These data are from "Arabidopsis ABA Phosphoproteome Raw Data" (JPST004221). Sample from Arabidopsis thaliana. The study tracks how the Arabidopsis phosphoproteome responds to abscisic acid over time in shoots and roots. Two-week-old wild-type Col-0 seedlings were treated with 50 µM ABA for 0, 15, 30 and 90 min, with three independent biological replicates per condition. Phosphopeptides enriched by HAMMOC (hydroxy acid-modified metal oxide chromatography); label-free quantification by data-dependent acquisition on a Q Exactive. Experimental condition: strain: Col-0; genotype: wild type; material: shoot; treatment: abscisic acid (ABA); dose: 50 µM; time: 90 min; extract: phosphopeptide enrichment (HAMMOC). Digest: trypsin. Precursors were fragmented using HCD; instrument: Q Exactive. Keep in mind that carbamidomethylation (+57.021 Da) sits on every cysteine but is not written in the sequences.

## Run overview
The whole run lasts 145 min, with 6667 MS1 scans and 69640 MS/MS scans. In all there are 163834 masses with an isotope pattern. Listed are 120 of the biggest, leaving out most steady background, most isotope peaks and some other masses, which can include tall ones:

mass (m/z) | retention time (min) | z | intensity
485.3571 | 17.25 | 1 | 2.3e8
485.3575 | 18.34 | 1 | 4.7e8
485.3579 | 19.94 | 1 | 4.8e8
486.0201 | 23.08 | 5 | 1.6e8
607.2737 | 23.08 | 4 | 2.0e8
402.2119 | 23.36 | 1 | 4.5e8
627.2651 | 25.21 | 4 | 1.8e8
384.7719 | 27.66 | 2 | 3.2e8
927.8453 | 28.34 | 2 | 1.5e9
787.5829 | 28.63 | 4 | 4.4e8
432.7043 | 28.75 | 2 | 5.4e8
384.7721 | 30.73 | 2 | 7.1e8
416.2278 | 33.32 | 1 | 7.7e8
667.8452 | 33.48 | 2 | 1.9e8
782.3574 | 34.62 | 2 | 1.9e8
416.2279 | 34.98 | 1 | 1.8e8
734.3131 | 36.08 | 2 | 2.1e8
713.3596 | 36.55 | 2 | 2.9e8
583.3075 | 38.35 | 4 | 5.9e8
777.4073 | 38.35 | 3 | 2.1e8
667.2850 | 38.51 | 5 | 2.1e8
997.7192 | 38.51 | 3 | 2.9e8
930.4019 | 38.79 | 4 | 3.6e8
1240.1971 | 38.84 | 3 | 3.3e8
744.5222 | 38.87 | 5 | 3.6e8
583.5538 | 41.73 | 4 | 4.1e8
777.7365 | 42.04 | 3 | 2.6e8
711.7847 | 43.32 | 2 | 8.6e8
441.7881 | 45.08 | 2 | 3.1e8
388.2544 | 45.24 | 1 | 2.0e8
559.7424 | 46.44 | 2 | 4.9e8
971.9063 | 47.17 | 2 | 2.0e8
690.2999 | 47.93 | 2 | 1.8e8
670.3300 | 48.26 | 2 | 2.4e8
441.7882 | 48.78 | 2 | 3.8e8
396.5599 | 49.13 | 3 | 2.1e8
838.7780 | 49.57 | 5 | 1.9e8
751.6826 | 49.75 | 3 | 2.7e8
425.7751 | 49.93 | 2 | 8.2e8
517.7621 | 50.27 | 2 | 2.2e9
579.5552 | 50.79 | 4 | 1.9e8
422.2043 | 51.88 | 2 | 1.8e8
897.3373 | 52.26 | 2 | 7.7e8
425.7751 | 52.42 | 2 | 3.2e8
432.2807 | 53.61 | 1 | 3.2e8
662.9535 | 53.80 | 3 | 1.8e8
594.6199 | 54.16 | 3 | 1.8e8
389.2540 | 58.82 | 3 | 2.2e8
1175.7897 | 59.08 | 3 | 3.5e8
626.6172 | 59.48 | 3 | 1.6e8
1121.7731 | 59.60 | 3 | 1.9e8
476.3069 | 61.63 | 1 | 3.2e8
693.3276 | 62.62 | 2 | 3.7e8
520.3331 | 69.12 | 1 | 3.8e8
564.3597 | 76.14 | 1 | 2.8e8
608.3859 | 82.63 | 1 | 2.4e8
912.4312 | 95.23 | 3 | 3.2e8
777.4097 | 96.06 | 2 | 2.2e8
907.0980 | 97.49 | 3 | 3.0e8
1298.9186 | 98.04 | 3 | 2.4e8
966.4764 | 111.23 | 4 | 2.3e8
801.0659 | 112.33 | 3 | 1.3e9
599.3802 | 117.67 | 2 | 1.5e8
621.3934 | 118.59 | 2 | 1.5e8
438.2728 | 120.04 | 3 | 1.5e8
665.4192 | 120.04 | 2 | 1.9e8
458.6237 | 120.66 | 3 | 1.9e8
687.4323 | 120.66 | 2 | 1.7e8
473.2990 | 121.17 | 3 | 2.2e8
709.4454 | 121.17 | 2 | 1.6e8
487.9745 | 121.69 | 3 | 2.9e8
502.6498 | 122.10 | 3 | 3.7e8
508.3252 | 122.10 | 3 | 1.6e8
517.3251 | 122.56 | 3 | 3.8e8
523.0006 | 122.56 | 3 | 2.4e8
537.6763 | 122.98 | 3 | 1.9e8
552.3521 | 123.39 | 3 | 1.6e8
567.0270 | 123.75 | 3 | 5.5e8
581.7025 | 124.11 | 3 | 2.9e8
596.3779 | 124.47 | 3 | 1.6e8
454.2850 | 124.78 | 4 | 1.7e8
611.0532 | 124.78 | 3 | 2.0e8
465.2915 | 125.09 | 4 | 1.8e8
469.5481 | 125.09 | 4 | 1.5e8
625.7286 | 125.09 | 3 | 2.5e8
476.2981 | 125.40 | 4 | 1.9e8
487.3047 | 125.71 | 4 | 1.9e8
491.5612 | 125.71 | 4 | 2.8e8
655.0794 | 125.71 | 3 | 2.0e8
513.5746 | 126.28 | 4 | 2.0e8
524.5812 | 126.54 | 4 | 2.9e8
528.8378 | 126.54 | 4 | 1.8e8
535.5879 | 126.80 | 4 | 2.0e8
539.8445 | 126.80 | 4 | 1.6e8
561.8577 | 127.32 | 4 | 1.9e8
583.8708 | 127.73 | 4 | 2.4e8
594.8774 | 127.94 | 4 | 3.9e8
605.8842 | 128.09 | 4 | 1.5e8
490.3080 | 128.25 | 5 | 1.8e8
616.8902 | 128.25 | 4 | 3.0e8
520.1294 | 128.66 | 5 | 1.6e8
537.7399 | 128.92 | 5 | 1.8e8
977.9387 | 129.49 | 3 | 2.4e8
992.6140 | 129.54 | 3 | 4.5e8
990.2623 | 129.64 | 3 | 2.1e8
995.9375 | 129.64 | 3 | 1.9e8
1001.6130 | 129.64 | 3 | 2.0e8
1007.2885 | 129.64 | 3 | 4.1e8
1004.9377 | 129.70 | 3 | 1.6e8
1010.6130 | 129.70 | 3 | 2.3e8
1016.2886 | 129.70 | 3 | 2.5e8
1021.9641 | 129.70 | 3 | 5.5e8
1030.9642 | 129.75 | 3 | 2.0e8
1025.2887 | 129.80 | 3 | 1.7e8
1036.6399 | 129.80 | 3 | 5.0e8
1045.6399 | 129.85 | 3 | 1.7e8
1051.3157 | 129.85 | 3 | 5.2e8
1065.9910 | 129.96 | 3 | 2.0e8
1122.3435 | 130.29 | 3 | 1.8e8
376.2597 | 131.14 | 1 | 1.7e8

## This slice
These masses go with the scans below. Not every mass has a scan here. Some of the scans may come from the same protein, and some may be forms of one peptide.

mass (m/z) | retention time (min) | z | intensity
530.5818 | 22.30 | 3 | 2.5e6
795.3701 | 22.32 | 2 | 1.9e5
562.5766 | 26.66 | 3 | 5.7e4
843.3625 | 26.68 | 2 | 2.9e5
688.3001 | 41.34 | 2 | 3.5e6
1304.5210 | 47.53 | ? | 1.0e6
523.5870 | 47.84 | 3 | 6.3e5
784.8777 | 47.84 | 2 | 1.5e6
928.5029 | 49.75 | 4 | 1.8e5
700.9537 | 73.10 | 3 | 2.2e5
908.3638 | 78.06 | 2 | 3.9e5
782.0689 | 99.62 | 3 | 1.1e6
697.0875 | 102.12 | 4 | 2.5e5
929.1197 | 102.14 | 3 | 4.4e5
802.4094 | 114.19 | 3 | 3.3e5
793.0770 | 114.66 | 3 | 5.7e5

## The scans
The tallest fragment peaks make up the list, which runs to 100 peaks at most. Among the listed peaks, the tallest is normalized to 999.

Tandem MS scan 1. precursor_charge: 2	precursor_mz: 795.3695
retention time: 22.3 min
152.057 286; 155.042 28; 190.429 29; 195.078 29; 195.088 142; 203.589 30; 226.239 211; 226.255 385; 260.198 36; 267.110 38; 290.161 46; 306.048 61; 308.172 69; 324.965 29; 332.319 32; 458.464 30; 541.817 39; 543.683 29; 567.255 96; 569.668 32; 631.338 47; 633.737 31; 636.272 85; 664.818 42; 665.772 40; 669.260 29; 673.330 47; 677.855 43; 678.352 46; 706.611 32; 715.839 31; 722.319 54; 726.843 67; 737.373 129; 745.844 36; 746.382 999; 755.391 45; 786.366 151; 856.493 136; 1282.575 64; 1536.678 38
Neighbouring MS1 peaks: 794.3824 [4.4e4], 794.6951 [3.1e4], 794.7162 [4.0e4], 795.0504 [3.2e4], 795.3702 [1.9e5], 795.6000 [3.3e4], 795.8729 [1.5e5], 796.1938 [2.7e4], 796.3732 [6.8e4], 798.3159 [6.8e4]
Peak identities: 260.198 [y2]; 631.338 [y5]; 856.493 [y7]; 1282.575 [y11]; 726.843 [y13²⁺]; 195.088 [b2]; 308.172 [b3]; 567.255 [b6]; 665.772 [b12²⁺]; 722.319 [b13²⁺]; 677.855 [y13-H3PO4²⁺]; 290.161 [b3-H2O]; 636.272 [b7-H3PO4]; 673.330 [b13-H3PO4²⁺]; 746.382 [p-H3PO4²⁺]; 786.366 [p-H2O²⁺]; 678.352 [y13-H3PO4²⁺+i]
Potential peptides:
- HGLSGDS(ph)PKQENIK: 0.99
From: Histone acetyltransferase HAC12 (HAC12, Q9FWQ5)

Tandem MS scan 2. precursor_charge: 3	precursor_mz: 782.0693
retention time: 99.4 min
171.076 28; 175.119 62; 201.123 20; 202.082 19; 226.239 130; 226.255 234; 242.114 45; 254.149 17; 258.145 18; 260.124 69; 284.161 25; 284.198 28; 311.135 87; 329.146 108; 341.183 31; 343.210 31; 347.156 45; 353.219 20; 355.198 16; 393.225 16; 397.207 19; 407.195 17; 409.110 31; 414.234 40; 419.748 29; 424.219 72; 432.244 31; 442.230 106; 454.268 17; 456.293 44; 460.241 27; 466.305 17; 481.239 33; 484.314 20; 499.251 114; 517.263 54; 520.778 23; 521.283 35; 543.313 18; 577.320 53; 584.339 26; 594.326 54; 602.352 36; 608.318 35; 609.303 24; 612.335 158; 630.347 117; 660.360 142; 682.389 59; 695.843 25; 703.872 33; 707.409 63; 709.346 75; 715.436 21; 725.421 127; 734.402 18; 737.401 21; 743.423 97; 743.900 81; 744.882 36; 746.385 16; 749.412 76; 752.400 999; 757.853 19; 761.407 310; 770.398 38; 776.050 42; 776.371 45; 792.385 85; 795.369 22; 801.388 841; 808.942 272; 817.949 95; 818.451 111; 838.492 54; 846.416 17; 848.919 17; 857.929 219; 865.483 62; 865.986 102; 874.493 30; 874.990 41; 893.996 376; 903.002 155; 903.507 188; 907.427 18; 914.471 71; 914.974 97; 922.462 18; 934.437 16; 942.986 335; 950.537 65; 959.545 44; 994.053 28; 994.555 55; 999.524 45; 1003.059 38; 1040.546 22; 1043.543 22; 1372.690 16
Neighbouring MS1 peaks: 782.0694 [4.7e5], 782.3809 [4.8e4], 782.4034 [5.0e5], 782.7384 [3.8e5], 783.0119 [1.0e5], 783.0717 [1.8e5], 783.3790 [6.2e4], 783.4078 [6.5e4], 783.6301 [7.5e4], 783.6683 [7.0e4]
Peak identities: 175.119 [y1]; 343.210 [y3]; 456.293 [y4]; 682.389 [y6]; 838.492 [y7]; 419.748 [y7²⁺]; 1040.546 [y9]; 520.778 [y9²⁺]; 577.320 [y10²⁺]; 709.346 [y12²⁺]; 801.388 [y14²⁺]; 857.929 [y15²⁺]; 914.471 [y16²⁺]; 942.986 [y17²⁺]; 999.524 [y18²⁺]; 260.124 [b3]; 347.156 [b4]; 460.241 [b5]; 517.263 [b6]; 630.347 [b7]; 743.423 [b8]; 660.360 [y12-H3PO4²⁺]; 703.872 [y13-H3PO4²⁺]; 752.400 [y14-H3PO4²⁺]; 792.385 [y14-H2O²⁺]; 808.942 [y15-H3PO4²⁺]; 848.919 [y15-H2O²⁺]; 865.483 [y16-H3PO4²⁺]; 893.996 [y17-H3PO4²⁺]; 950.537 [y18-H3PO4²⁺]; 994.053 [y19-H3PO4²⁺]; 242.114 [b3-H2O]; 329.146 [b4-H2O]; 442.230 [b5-H2O]; 499.251 [b6-H2O]; 612.335 [b7-H2O]; 725.421 [b8-H2O]; 432.244 [a5]; 602.352 [a7]; 715.436 [a8]; 749.412 [p-H3PO4³⁺]; 201.123 [int. SL]; 258.145 [int. SLG]; 284.198 [int. LGL]; 865.986 [y16-H3PO4²⁺+i]; 914.974 [y16²⁺+i]; 994.555 [y19-H3PO4²⁺+i]
Potential peptides:
- SATSLGLLPSPS(ph)ISDRPEIPAR: 0.98
From: Syndetin (At2g27900, A0A178VVF6)

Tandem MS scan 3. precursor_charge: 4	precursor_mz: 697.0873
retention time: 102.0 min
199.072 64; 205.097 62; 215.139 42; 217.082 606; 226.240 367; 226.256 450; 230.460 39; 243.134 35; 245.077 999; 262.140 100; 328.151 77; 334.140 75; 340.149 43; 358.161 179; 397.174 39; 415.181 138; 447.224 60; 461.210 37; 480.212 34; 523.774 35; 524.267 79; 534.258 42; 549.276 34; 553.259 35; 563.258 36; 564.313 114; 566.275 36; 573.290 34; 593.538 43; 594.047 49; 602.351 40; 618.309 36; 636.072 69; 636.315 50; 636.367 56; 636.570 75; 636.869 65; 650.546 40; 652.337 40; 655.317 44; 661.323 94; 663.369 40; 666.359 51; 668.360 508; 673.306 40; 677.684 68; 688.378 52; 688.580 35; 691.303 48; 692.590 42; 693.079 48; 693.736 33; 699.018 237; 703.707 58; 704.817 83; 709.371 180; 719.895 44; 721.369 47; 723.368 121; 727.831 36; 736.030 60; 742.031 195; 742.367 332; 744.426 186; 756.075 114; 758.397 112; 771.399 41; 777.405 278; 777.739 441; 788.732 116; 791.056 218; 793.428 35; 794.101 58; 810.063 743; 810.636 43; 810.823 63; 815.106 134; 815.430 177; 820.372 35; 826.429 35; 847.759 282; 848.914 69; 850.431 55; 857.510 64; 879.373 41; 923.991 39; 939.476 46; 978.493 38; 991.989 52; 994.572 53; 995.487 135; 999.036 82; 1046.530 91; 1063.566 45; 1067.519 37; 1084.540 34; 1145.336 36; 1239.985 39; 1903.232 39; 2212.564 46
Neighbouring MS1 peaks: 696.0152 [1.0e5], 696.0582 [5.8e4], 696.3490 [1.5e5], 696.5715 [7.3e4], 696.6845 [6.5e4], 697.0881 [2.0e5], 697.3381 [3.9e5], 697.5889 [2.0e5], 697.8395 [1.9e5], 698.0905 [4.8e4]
Peak identities: 262.140 [y2]; 602.351 [y6]; 744.426 [y8]; 857.510 [y9]; 994.572 [y10]; 668.360 [y13²⁺]; 848.914 [y16²⁺]; 566.275 [y16³⁺]; 618.309 [y17³⁺]; 661.323 [y18³⁺]; 699.018 [y19³⁺]; 742.031 [y20³⁺]; 791.056 [y21³⁺]; 810.063 [y22³⁺]; 847.759 [y23³⁺]; 636.072 [y23⁴⁺]; 245.077 [b2]; 358.161 [b3]; 415.181 [b4]; 999.036 [y19-H3PO4²⁺]; 1063.566 [y20-H3PO4²⁺]; 340.149 [b3-H2O]; 397.174 [b4-H2O]; 217.082 [a2]; 692.590 [p-H2O⁴⁺]; 205.097 [int. GF]; 215.139 [int. EL-CO]; 243.134 [int. EL]; 334.140 [int. GFE]; 447.224 [int. ELGF]; 742.367 [y20³⁺+i]
Potential peptides:
- DELGFEIERPPS(ph)PPM(ox)HLAAGLGIDK: 0.99
From: Tetratricopeptide repeat (TPR)-like superfamily protein (AN1_LOCUS497, A0A654E862)

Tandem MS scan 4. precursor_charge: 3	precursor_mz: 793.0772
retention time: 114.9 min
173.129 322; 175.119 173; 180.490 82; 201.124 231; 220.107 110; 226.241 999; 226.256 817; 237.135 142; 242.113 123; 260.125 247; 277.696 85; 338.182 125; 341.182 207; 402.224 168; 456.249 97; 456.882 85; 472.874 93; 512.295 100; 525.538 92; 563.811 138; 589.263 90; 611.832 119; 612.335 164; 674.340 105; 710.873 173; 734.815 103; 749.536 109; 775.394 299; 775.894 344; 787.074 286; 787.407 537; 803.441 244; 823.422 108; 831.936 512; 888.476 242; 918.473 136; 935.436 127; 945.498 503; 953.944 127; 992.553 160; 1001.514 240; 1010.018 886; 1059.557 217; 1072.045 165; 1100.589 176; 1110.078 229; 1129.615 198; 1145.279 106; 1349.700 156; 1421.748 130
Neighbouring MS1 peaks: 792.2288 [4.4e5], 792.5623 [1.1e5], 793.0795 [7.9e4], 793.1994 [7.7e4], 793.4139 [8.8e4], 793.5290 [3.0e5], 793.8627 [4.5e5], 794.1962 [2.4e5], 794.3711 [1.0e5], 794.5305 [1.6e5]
Peak identities: 175.119 [y1]; 992.553 [y8]; 1129.615 [y9]; 1349.700 [y11]; 710.873 [y12²⁺]; 775.394 [y13²⁺]; 831.936 [y14²⁺]; 888.476 [y15²⁺]; 945.498 [y16²⁺]; 1010.018 [y17²⁺]; 1059.557 [y18²⁺]; 1110.078 [y19²⁺]; 260.125 [b3]; 823.422 [y14-NH3²⁺]; 1001.514 [y17-NH3²⁺]; 242.113 [b3-H2O]; 341.182 [b4-H2O]; 787.074 [p-H2O³⁺]; 787.407 [p-NH3³⁺]; 173.129 [int. TV-CO]; 201.124 [int. TV]; 456.249 [int. VENL]; 775.894 [y13²⁺+i]
Potential peptides:
- SATVENLIEAGYHSW(kyn)SNLLLR: 0.80
- anything else: 0.20
From: Cellulose synthase (AT9943_LOCUS21233, A0A7G2FHE6), if the peptide is right

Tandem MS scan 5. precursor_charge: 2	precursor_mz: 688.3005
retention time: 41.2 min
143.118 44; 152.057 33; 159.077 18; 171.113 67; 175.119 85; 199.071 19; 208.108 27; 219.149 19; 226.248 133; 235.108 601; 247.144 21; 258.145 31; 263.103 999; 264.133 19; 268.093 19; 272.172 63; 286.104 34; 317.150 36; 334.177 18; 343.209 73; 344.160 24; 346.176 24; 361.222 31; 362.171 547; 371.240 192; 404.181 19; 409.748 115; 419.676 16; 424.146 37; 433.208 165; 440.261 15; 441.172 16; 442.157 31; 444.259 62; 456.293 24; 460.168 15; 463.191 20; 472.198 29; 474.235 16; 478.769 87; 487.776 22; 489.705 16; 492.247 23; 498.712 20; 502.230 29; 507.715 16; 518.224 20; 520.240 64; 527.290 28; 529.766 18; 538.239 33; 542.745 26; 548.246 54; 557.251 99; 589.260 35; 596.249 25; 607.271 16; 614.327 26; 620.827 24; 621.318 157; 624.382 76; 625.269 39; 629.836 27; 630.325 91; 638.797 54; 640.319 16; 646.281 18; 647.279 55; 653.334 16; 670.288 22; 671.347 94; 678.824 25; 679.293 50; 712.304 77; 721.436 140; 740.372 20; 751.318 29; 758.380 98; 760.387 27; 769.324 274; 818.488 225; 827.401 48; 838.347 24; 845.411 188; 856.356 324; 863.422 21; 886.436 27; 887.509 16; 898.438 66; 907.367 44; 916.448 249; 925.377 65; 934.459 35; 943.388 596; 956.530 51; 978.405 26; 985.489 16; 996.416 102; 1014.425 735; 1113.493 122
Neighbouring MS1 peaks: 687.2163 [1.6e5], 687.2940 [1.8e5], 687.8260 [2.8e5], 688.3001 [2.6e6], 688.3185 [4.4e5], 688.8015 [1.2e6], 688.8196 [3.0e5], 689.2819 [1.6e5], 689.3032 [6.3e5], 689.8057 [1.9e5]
Peak identities: 175.119 [y1]; 371.240 [y3]; 538.239 [y4]; 625.269 [y5]; 712.304 [y6]; 769.324 [y7]; 856.356 [y8]; 943.388 [y9]; 472.198 [y9²⁺]; 1014.425 [y10]; 507.715 [y10²⁺]; 1113.493 [y11]; 557.251 [y11²⁺]; 263.103 [b2]; 362.171 [b3]; 433.208 [b4]; 520.240 [b5]; 607.271 [b6]; 751.318 [b8]; 440.261 [y4-H3PO4]; 527.290 [y5-H3PO4]; 614.327 [y6-H3PO4]; 671.347 [y7-H3PO4]; 758.380 [y8-H3PO4]; 419.676 [y8-H2O²⁺]; 845.411 [y9-H3PO4]; 925.377 [y9-H2O]; 463.191 [y9-H2O²⁺]; 916.448 [y10-H3PO4]; 996.416 [y10-H2O]; 498.712 [y10-H2O²⁺]; 548.246 [y11-H2O²⁺]; 344.160 [b3-H2O]; 502.230 [b5-H2O]; 589.260 [b6-H2O]; 646.281 [b7-H2O]; 235.108 [a2]; 334.177 [a3]; 492.247 [a5]; 679.293 [p-H2O²⁺]; 143.118 [int. VA-CO]; 159.077 [int. AS]; 171.113 [int. VA]; 219.149 [int. FV-CO]; 247.144 [int. FV]; 258.145 [int. VAS]
Potential peptides:
- DFVASSGSSS(ph)PVR: 0.95
From: hypothetical protein (AT9943_LOCUS22209, A0A7G2FJB3)

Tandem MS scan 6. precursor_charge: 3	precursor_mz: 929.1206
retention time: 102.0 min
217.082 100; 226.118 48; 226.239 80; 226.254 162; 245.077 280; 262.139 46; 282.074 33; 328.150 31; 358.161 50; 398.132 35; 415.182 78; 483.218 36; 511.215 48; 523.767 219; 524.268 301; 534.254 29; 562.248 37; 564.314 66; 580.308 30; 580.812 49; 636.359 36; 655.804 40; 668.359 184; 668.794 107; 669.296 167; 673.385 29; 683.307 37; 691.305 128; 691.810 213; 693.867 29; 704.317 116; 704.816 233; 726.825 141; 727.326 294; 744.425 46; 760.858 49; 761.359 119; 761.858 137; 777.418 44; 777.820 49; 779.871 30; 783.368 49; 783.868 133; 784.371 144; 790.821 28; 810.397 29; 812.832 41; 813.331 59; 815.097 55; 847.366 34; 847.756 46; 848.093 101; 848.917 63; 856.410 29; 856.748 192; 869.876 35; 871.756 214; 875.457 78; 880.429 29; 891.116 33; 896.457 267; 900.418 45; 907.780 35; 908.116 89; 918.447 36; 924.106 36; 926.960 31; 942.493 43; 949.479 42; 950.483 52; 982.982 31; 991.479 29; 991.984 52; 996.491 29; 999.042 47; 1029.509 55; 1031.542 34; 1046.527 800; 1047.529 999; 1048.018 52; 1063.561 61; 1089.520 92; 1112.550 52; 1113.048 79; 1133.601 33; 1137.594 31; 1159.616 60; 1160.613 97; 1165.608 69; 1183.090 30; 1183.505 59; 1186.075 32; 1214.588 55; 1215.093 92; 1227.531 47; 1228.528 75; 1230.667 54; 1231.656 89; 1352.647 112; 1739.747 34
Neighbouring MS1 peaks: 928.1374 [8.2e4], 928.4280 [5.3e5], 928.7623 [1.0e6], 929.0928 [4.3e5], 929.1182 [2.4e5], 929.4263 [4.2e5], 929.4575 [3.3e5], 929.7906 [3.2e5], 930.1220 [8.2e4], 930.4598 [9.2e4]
The same neutral mass as scan 3, at another charge and at about the same time. Shared peaks include scan 3's b2, b3, b4, y2, y8, y13²⁺, y16²⁺ and y23³⁺.
Peak identities: 262.139 [y2]; 673.385 [y7]; 744.425 [y8]; 668.359 [y13²⁺]; 848.917 [y16²⁺]; 926.960 [y17²⁺]; 991.479 [y18²⁺]; 1048.018 [y19²⁺]; 1112.550 [y20²⁺]; 1186.075 [y21²⁺]; 1214.588 [y22²⁺]; 847.756 [y23³⁺]; 245.077 [b2]; 358.161 [b3]; 415.182 [b4]; 562.248 [b5]; 1089.520 [b9]; 636.359 [y13-CH4SO²⁺]; 918.447 [y17-NH3²⁺]; 942.493 [y18-H3PO4²⁺]; 982.982 [y18-NH3²⁺]; 999.042 [y19-H3PO4²⁺]; 1063.561 [y20-H3PO4²⁺]; 1165.608 [y22-H3PO4²⁺]; 1352.647 [b12-H3PO4]; 217.082 [a2]; 534.254 [a5]; 896.457 [p-H3PO4³⁺]; 907.780 [p-CH4SO³⁺]; 848.093 [y23³⁺+i]; 908.116 [p-CH4SO³⁺+i]; 991.984 [y18²⁺+i]; 1113.048 [y20²⁺+i]; 1215.093 [y22²⁺+i]
Potential peptides:
- DELGFEIERPPS(ph)PPM(ox)HLAAGLGIDK: 0.90
From: Tetratricopeptide repeat (TPR)-like superfamily protein (AN1_LOCUS497, A0A654E862)

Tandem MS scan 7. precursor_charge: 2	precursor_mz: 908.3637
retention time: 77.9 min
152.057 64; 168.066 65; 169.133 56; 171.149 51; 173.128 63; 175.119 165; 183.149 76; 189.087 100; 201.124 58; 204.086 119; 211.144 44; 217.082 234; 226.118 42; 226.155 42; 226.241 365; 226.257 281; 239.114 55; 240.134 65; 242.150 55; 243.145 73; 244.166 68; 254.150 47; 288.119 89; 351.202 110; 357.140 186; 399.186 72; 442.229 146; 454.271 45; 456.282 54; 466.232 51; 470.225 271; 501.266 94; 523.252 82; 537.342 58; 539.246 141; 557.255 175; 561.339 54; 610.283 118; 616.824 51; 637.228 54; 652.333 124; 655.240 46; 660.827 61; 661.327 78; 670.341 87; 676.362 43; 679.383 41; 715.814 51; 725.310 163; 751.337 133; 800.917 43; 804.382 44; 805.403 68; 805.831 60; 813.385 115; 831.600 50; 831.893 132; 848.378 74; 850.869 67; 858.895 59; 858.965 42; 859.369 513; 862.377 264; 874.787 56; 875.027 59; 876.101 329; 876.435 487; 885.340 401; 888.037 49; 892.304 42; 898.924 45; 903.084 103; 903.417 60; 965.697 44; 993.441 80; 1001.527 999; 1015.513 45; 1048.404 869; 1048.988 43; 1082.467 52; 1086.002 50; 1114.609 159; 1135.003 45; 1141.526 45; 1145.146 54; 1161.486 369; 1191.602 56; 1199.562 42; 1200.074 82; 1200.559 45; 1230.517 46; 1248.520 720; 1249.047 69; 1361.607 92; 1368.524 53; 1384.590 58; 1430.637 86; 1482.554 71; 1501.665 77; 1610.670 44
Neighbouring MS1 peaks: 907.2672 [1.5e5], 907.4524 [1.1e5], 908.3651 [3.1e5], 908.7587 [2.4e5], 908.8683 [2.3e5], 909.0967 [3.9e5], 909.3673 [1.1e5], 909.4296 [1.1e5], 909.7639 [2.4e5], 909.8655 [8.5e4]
Peak identities: 351.202 [y3]; 466.232 [y4]; 523.252 [y5]; 610.283 [y6]; 725.310 [y7]; 885.340 [y8]; 1048.404 [y9]; 1161.486 [y10]; 1248.520 [y11]; 1361.607 [y12]; 217.082 [b2]; 288.119 [b3]; 655.240 [b6]; 1230.517 [y11-H2O]; 1430.637 [y13-H3PO4]; 715.814 [y13-H3PO4²⁺]; 1501.665 [y14-H3PO4]; 751.337 [y14-H3PO4²⁺]; 357.140 [b4-H3PO4]; 470.225 [b5-H3PO4]; 557.255 [b6-H3PO4]; 637.228 [b6-H2O]; 670.341 [b7-H3PO4]; 993.441 [b9-H3PO4]; 189.087 [a2]; 859.369 [p-H3PO4²⁺]; 173.128 [int. LS-CO]; 201.124 [int. LS]
Potential peptides:
- SEAS(ph)LSIYCDSGDGFK: 0.99
From: Tetratricopeptide repeat (TPR)-like superfamily protein (AN1_LOCUS497, A0A654E862)

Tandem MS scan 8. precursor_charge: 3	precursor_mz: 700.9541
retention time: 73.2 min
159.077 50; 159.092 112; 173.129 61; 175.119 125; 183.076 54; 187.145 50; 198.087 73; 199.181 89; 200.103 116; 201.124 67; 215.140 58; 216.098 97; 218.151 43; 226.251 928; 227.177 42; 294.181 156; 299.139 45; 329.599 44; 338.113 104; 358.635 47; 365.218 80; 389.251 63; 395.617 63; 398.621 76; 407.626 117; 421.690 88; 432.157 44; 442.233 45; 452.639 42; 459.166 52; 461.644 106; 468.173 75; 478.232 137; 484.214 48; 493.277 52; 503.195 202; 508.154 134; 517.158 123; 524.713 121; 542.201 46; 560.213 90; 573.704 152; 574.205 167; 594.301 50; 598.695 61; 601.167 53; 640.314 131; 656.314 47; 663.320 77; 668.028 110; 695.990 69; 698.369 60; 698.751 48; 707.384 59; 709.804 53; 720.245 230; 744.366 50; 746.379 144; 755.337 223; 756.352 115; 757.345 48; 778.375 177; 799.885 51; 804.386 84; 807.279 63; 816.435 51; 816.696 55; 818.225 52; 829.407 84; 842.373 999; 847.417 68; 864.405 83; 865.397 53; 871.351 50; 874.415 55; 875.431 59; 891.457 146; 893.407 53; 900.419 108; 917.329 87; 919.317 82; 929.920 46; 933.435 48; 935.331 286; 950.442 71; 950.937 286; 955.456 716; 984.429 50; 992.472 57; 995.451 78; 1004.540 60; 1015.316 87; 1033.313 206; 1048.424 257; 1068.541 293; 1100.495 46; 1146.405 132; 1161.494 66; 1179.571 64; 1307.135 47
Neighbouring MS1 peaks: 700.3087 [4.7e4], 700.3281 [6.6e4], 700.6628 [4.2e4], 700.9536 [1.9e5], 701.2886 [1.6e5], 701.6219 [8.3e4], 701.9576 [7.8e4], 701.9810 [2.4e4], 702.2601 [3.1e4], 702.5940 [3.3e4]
Peak identities: 294.181 [y2]; 365.218 [y3]; 493.277 [y4]; 640.314 [y5]; 755.337 [y6]; 842.373 [y7]; 421.690 [y7²⁺]; 955.456 [y8]; 478.232 [y8²⁺]; 1068.541 [y9]; 159.077 [b2]; 601.167 [b6]; 818.225 [b8]; 1033.313 [b10]; 1146.405 [b11]; 778.375 [y7-CH4SO]; 891.457 [y8-CH4SO]; 1004.540 [y9-CH4SO]; 1179.571 [y10-NH3]; 432.157 [b5-H3PO4]; 503.195 [b6-H3PO4]; 560.213 [b7-H3PO4]; 720.245 [b8-H3PO4]; 807.279 [b9-H3PO4]; 935.331 [b10-H3PO4]; 1048.424 [b11-H3PO4]; 1161.494 [b12-H3PO4]; 173.129 [int. LS-CO]; 198.087 [int. SQ-H2O]; 199.181 [int. LL-CO]; 200.103 [int. QA]; 201.124 [int. LS]; 216.098 [int. SQ]; 227.177 [int. LL]
Potential peptides:
- TGS(ph)M(ox)GAGCSQLLSDM(ox)QAFK: 0.80
- T(ph)GSM(ox)GAGCSQLLSDM(ox)QAFK: 0.15
From: hypothetical protein (AT9943_LOCUS22209, A0A7G2FJB3)

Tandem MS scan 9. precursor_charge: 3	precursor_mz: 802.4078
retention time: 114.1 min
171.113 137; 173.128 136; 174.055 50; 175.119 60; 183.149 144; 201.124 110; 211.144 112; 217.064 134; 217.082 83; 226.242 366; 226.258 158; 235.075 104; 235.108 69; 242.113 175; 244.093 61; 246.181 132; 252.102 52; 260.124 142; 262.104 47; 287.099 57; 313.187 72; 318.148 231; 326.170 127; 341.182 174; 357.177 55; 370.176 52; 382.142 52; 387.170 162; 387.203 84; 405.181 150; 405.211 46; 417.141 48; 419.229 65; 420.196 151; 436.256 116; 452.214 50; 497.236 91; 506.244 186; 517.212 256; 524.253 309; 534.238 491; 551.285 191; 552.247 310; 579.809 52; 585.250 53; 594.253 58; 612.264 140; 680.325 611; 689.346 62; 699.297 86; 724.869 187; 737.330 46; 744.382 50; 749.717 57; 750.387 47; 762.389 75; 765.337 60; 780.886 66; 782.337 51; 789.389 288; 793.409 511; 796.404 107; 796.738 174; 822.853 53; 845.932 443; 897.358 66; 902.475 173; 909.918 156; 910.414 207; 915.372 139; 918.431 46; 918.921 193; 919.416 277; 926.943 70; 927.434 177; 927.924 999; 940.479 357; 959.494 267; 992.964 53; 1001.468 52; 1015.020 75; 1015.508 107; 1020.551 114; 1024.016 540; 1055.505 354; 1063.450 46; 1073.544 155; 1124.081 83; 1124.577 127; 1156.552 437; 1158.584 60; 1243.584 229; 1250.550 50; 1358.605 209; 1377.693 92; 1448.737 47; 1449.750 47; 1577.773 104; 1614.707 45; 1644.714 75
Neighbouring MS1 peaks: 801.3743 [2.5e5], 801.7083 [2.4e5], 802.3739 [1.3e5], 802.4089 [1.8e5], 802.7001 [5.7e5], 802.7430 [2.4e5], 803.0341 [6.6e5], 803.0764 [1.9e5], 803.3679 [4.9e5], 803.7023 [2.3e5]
Peak identities: 175.119 [y1]; 1020.551 [y8]; 1377.693 [y11]; 689.346 [y11²⁺]; 1448.737 [y12]; 724.869 [y12²⁺]; 1577.773 [y13]; 789.389 [y13²⁺]; 845.932 [y14²⁺]; 902.475 [y15²⁺]; 959.494 [y16²⁺]; 1024.016 [y17²⁺]; 1073.544 [y18²⁺]; 1124.081 [y19²⁺]; 749.717 [y19³⁺]; 260.124 [b3]; 1015.020 [y17-H2O²⁺]; 1015.508 [y17-NH3²⁺]; 242.113 [b3-H2O]; 341.182 [b4-H2O]; 585.250 [b6-NH3]; 796.404 [p-H2O³⁺]; 796.738 [p-NH3³⁺]; 357.177 [int. ENL]; 1124.577 [y19²⁺+i]; 1449.750 [y12+i]
Potential peptides:
- SATVENLIEAGYHSW(diox)SNLLLR: 0.80
- anything else: 0.20
From: Cellulose synthase (AT9943_LOCUS21233, A0A7G2FHE6), if the peptide is right

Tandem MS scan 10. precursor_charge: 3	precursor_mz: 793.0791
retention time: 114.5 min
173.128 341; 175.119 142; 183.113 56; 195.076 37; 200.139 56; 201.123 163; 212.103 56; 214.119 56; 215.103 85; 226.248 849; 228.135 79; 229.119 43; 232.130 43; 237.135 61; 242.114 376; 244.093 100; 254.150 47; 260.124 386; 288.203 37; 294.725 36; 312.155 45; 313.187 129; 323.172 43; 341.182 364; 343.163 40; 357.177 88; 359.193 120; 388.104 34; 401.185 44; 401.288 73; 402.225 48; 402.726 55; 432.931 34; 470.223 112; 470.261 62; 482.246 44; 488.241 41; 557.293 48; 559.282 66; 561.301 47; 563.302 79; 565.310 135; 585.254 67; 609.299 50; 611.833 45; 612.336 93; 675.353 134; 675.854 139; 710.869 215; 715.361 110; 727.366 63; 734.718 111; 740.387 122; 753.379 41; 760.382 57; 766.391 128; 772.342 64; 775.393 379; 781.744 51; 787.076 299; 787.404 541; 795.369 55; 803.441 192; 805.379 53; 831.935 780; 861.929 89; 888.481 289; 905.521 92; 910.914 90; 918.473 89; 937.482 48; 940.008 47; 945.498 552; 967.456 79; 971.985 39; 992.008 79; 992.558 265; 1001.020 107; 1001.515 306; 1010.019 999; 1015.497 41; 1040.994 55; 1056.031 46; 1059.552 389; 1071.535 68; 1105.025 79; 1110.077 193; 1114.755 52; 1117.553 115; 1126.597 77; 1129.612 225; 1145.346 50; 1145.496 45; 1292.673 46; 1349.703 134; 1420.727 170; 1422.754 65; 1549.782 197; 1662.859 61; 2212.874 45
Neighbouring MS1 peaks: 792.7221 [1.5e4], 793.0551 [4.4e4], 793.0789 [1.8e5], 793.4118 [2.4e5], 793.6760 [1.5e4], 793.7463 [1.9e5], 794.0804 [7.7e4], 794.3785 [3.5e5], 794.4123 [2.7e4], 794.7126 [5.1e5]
Peak identities: 175.119 [y1]; 288.203 [y2]; 401.288 [y3]; 905.521 [y7]; 992.558 [y8]; 1129.612 [y9]; 565.310 [y9²⁺]; 1292.673 [y10]; 1349.703 [y11]; 675.353 [y11²⁺]; 1420.727 [y12]; 710.869 [y12²⁺]; 1549.782 [y13]; 775.393 [y13²⁺]; 1662.859 [y14]; 831.935 [y14²⁺]; 888.481 [y15²⁺]; 945.498 [y16²⁺]; 1010.019 [y17²⁺]; 1059.552 [y18²⁺]; 1110.077 [y19²⁺]; 740.387 [y19³⁺]; 260.124 [b3]; 359.193 [b4]; 488.241 [b5]; 715.361 [b7]; 766.391 [y13-H2O²⁺]; 1001.020 [y17-H2O²⁺]; 1001.515 [y17-NH3²⁺]; 242.114 [b3-H2O]; 341.182 [b4-H2O]; 470.223 [b5-H2O]; 585.254 [b6-NH3]; 232.130 [a3]; 787.076 [p-H2O³⁺]; 787.404 [p-NH3³⁺]; 173.128 [int. TV-CO]; 183.113 [int. TV-H2O]; 200.139 [int. NL-CO]; 201.123 [int. TV]; 228.135 [int. NL]; 229.119 [int. VE]; 244.093 [int. EN]; 343.163 [int. VEN]; 357.177 [int. ENL]; 470.261 [int. ENLI]; 675.854 [y11²⁺+i]
Potential peptides:
- SATVENLIEAGYHSW(kyn)SNLLLR: 0.85
- anything else: 0.15
From: Cellulose synthase (AT9943_LOCUS21233, A0A7G2FHE6)

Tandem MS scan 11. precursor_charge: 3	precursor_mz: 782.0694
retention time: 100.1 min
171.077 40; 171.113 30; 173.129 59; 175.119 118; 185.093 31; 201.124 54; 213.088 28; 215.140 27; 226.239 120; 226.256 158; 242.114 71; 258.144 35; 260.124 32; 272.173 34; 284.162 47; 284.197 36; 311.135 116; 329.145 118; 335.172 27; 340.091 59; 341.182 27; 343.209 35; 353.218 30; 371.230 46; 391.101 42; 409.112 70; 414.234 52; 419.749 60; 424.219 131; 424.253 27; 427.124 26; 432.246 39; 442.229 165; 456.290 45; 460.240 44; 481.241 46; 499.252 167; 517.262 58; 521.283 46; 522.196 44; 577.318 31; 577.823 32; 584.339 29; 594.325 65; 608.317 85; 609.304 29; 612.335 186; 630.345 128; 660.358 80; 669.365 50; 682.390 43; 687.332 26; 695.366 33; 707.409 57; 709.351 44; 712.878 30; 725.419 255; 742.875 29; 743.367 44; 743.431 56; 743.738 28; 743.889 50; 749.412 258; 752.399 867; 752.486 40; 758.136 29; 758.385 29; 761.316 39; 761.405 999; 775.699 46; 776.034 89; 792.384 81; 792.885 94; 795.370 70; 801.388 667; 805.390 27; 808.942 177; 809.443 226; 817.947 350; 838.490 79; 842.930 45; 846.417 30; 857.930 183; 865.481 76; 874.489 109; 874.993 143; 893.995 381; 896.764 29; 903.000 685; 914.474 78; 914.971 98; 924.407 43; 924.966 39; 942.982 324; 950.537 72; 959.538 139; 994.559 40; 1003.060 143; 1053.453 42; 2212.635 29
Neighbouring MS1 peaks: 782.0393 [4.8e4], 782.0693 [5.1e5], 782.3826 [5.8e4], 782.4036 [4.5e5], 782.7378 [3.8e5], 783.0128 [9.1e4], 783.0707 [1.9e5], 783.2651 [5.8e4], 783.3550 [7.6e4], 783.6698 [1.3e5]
Same precursor as scan 2. Recurring here: that scan's y7, y7²⁺, y10²⁺, y12²⁺, y14²⁺, y15²⁺, y16²⁺ and y17²⁺.
Peak identities: 175.119 [y1]; 343.209 [y3]; 456.290 [y4]; 682.390 [y6]; 838.490 [y7]; 419.749 [y7²⁺]; 577.318 [y10²⁺]; 709.351 [y12²⁺]; 801.388 [y14²⁺]; 857.930 [y15²⁺]; 914.474 [y16²⁺]; 942.982 [y17²⁺]; 260.124 [b3]; 460.240 [b5]; 517.262 [b6]; 630.345 [b7]; 743.431 [b8]; 660.358 [y12-H3PO4²⁺]; 752.399 [y14-H3PO4²⁺]; 792.384 [y14-H2O²⁺]; 808.942 [y15-H3PO4²⁺]; 865.481 [y16-H3PO4²⁺]; 893.995 [y17-H3PO4²⁺]; 950.537 [y18-H3PO4²⁺]; 242.114 [b3-H2O]; 329.145 [b4-H2O]; 442.229 [b5-H2O]; 499.252 [b6-H2O]; 612.335 [b7-H2O]; 725.419 [b8-H2O]; 432.246 [a5]; 749.412 [p-H3PO4³⁺]; 171.113 [int. LG]; 173.129 [int. SL-CO]; 185.093 [int. PS]; 201.124 [int. SL]; 258.144 [int. SLG]; 284.197 [int. LGL]; 371.230 [int. SLGL]; 577.823 [y10²⁺+i]; 792.885 [y14-H2O²⁺+i]; 809.443 [y15-H3PO4²⁺+i]; 914.971 [y16²⁺+i]
Potential peptides:
- SATSLGLLPSPS(ph)ISDRPEIPAR: 0.75
- SATSLGLLPS(ph)PSISDRPEIPAR: 0.15
- SATSLGLLPSPSIS(ph)DRPEIPAR: 0.10
From: Syndetin (At2g27900, A0A178VVF6)

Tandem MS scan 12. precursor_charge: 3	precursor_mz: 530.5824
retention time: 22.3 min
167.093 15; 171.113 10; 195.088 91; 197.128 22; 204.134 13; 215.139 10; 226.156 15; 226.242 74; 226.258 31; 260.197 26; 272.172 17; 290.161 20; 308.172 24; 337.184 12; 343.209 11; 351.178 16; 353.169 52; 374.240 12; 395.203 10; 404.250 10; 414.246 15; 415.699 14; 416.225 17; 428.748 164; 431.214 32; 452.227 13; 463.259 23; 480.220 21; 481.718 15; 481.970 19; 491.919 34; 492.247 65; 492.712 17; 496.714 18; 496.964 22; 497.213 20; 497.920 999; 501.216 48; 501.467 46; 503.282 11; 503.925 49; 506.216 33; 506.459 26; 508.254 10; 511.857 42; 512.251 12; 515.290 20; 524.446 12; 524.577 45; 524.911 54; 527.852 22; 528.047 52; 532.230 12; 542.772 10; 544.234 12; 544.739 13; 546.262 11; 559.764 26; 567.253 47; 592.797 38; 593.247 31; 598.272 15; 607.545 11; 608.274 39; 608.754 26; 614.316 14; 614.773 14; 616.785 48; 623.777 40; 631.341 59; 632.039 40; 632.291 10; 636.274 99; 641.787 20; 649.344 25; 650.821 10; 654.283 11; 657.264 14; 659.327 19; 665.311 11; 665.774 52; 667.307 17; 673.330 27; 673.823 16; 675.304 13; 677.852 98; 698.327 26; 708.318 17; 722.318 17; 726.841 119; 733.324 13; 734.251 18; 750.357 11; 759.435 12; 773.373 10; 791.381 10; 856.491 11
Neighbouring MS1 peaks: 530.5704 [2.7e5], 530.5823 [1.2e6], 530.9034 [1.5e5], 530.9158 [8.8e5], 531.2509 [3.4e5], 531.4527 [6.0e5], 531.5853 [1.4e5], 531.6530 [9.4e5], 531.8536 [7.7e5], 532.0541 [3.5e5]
The same neutral mass as scan 1, in a different charge state and at about the same time. Recurring here: that scan's b3, b6, b12²⁺, b13²⁺, y2, y5, y7 and y13²⁺.
Peak identities: 260.197 [y2]; 374.240 [y3]; 503.282 [y4]; 631.341 [y5]; 759.435 [y6]; 856.491 [y7]; 428.748 [y7²⁺]; 512.251 [y8²⁺]; 598.272 [y10²⁺]; 641.787 [y11²⁺]; 698.327 [y12²⁺]; 726.841 [y13²⁺]; 195.088 [b2]; 308.172 [b3]; 395.203 [b4]; 452.227 [b5]; 567.253 [b6]; 734.251 [b7]; 544.234 [b10²⁺]; 608.754 [b11²⁺]; 665.774 [b12²⁺]; 722.318 [b13²⁺]; 614.316 [y5-NH3]; 463.259 [y8-H3PO4²⁺]; 592.797 [y11-H3PO4²⁺]; 649.344 [y12-H3PO4²⁺]; 677.852 [y13-H3PO4²⁺]; 290.161 [b3-H2O]; 636.274 [b7-H3PO4]; 733.324 [b8-H3PO4]; 431.214 [b9-H3PO4²⁺]; 559.764 [b11-H3PO4²⁺]; 616.785 [b12-H3PO4²⁺]; 657.264 [b12-NH3²⁺]; 673.330 [b13-H3PO4²⁺]; 167.093 [a2]; 497.920 [p-H3PO4³⁺]; 524.577 [p-H2O³⁺]; 524.911 [p-NH3³⁺]; 171.113 [int. GL]; 226.156 [int. PK]; 544.739 [b10²⁺+i]
Potential peptides:
- HGLSGDS(ph)PKQENIK: 0.99
From: Histone acetyltransferase HAC12 (HAC12, Q9FWQ5)

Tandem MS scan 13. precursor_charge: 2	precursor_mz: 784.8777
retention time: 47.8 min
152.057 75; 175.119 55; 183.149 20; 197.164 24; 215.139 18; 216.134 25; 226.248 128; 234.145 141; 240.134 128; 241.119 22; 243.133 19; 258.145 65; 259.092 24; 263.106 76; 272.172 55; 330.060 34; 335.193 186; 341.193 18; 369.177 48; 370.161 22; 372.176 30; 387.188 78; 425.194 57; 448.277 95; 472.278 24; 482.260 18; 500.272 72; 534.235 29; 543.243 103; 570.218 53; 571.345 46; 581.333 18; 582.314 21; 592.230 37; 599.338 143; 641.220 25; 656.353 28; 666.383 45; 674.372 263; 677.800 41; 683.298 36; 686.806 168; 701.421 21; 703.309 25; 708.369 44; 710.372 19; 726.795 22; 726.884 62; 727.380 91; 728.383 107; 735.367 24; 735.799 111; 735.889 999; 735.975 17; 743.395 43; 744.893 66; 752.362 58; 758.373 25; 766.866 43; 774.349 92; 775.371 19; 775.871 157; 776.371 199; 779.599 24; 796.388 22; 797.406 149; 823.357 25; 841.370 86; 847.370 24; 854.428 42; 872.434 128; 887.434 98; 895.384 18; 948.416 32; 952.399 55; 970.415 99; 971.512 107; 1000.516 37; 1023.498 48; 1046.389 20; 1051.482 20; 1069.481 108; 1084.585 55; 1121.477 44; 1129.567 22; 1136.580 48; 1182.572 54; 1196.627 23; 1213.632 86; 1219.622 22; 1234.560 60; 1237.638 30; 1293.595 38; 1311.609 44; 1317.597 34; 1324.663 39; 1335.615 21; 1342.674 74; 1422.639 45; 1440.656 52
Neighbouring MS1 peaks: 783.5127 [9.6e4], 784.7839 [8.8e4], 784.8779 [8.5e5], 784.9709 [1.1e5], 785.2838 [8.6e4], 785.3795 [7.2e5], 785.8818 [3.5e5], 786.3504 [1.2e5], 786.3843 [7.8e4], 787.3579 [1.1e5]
Peak identities: 234.145 [y2]; 335.193 [y3]; 448.277 [y4]; 674.372 [y6]; 841.370 [y7]; 970.415 [y8]; 1069.481 [y9]; 1182.572 [y10]; 1311.609 [y11]; 1440.656 [y12]; 258.145 [b2]; 387.188 [b3]; 500.272 [b4]; 599.338 [b5]; 728.383 [b6]; 895.384 [b7]; 1121.477 [b9]; 1234.560 [b10]; 1335.615 [b11]; 1422.639 [b12]; 216.134 [y2-H2O]; 743.395 [y7-H3PO4]; 823.357 [y7-H2O]; 872.434 [y8-H3PO4]; 952.399 [y8-H2O]; 971.512 [y9-H3PO4]; 1084.585 [y10-H3PO4]; 1213.632 [y11-H3PO4]; 1293.595 [y11-H2O]; 1342.674 [y12-H3PO4]; 240.134 [b2-H2O]; 241.119 [b2-NH3]; 369.177 [b3-H2O]; 370.161 [b3-NH3]; 482.260 [b4-H2O]; 581.333 [b5-H2O]; 582.314 [b5-NH3]; 710.372 [b6-H2O]; 797.406 [b7-H3PO4]; 1023.498 [b9-H3PO4]; 1136.580 [b10-H3PO4]; 1237.638 [b11-H3PO4]; 1317.597 [b11-H2O]; 1324.663 [b12-H3PO4]; 703.309 [b12-NH3²⁺]; 472.278 [a4]; 571.345 [a5]; 735.889 [p-H3PO4²⁺]; 775.871 [p-H2O²⁺]; 776.371 [p-NH3²⁺]; 215.139 [int. LT]; 243.133 [int. EL]; 259.092 [int. EE]; 372.176 [int. EEL]
Potential peptides:
- KEELVES(ph)PELTSK: 0.99
From: Histone acetyltransferase HAC12 (HAC12, Q9FWQ5)

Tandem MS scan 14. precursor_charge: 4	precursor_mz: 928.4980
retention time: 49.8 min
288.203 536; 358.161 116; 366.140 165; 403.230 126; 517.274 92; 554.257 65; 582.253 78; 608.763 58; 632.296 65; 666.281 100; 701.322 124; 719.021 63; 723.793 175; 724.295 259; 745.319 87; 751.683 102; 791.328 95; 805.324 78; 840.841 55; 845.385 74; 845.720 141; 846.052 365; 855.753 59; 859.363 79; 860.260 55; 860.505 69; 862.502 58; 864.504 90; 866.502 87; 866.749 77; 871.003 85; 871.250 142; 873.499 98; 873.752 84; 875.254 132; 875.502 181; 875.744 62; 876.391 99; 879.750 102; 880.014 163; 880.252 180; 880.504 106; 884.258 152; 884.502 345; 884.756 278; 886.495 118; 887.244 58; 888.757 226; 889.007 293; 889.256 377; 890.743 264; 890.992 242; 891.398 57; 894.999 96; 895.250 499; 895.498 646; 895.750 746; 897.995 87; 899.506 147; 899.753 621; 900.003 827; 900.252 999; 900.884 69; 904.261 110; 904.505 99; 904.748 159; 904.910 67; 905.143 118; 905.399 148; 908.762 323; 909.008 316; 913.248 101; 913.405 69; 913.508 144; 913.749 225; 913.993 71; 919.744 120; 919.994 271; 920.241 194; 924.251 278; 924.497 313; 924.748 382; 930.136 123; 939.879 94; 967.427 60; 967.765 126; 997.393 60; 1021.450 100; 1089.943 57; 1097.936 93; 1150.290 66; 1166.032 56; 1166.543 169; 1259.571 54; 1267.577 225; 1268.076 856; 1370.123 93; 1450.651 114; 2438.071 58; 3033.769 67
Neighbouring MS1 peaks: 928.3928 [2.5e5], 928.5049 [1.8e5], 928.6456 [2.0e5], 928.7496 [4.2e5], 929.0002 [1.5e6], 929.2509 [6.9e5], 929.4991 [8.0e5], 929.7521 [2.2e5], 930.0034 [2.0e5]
Peak identities: nothing assigned
Potential peptides: unknown

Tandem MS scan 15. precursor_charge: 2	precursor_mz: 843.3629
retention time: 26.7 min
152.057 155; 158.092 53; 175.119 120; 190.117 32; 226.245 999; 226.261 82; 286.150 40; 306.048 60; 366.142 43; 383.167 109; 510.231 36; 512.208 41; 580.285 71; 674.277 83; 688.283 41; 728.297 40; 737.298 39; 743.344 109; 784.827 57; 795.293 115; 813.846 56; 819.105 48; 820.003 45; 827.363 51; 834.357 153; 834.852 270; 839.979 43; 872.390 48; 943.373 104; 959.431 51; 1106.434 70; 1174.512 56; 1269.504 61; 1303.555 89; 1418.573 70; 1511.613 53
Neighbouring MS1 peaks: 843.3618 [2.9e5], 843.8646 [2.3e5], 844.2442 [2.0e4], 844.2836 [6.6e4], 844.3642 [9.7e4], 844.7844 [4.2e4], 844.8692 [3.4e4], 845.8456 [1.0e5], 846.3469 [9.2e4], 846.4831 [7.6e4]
Peak identities: 175.119 [y1]; 580.285 [y4]; 743.344 [y5]; 872.390 [y6]; 959.431 [y7]; 1174.512 [y9]; 1303.555 [y10]; 1418.573 [y11]; 383.167 [b3]; 512.208 [b4]; 943.373 [b8]; 1106.434 [b9]; 1269.504 [b10]; 1511.613 [b12]; 158.092 [y1-NH3]; 366.142 [b3-NH3]; 834.357 [p-H2O²⁺]; 834.852 [p-NH3²⁺]
Potential peptides:
- (pyro)-QRDETNSEYYQNR: 0.99
From: Proton pump-interactor 1 (PPI1, O23144)

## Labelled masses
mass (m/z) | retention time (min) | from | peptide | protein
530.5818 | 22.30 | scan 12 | HGLSGDS(ph)PKQENIK | HAC12
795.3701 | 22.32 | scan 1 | HGLSGDS(ph)PKQENIK | HAC12
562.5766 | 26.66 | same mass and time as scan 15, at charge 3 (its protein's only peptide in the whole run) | (pyro)-QRDETNSEYYQNR | PPI1 (rests on one peptide)
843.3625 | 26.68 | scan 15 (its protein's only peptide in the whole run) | (pyro)-QRDETNSEYYQNR | PPI1 (rests on one peptide)
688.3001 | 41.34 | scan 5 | DFVASSGSSS(ph)PVR | hypothetical protein (A0A7G2FJB3)
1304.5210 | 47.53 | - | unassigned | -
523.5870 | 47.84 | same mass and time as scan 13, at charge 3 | KEELVES(ph)PELTSK | HAC12
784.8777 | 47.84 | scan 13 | KEELVES(ph)PELTSK | HAC12
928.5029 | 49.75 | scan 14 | unassigned | -
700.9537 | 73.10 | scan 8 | TGS(ph)M(ox)GAGCSQLLSDM(ox)QAFK (site uncertain) | hypothetical protein (A0A7G2FJB3)
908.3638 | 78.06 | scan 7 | SEAS(ph)LSIYCDSGDGFK | Tetratricopeptide repeat (TPR)-like superfamily protein (A0A654E862)
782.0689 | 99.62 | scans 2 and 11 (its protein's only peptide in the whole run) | SATSLGLLPSPS(ph)ISDRPEIPAR | Syndetin (A0A178VVF6) (rests on one peptide)
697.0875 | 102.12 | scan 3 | DELGFEIERPPS(ph)PPM(ox)HLAAGLGIDK | Tetratricopeptide repeat (TPR)-like superfamily protein (A0A654E862)
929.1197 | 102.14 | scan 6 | DELGFEIERPPS(ph)PPM(ox)HLAAGLGIDK | Tetratricopeptide repeat (TPR)-like superfamily protein (A0A654E862)
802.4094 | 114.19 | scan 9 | SATVENLIEAGYHSW(diox)SNLLLR (uncertain) | Cellulose synthase (A0A7G2FHE6), if the peptide is right
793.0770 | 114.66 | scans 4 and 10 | SATVENLIEAGYHSW(kyn)SNLLLR | Cellulose synthase (A0A7G2FHE6)

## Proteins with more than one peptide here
- Scans 1, 12 and 13: 2 peptides of Histone acetyltransferase HAC12 (HAC12, Q9FWQ5). These scans cover residues 863-876 and 893-905 of its 1706 residues.
- Scans 3, 6 and 7: 2 peptides of Tetratricopeptide repeat (TPR)-like superfamily protein (AN1_LOCUS497, A0A654E862). These scans cover residues 4-19 and 77-101 of its 315 residues.
- Scans 5 and 8: 2 peptides of hypothetical protein (AT9943_LOCUS22209, A0A7G2FJB3). These scans cover residues 535-547 and 782-800 of its 1039 residues.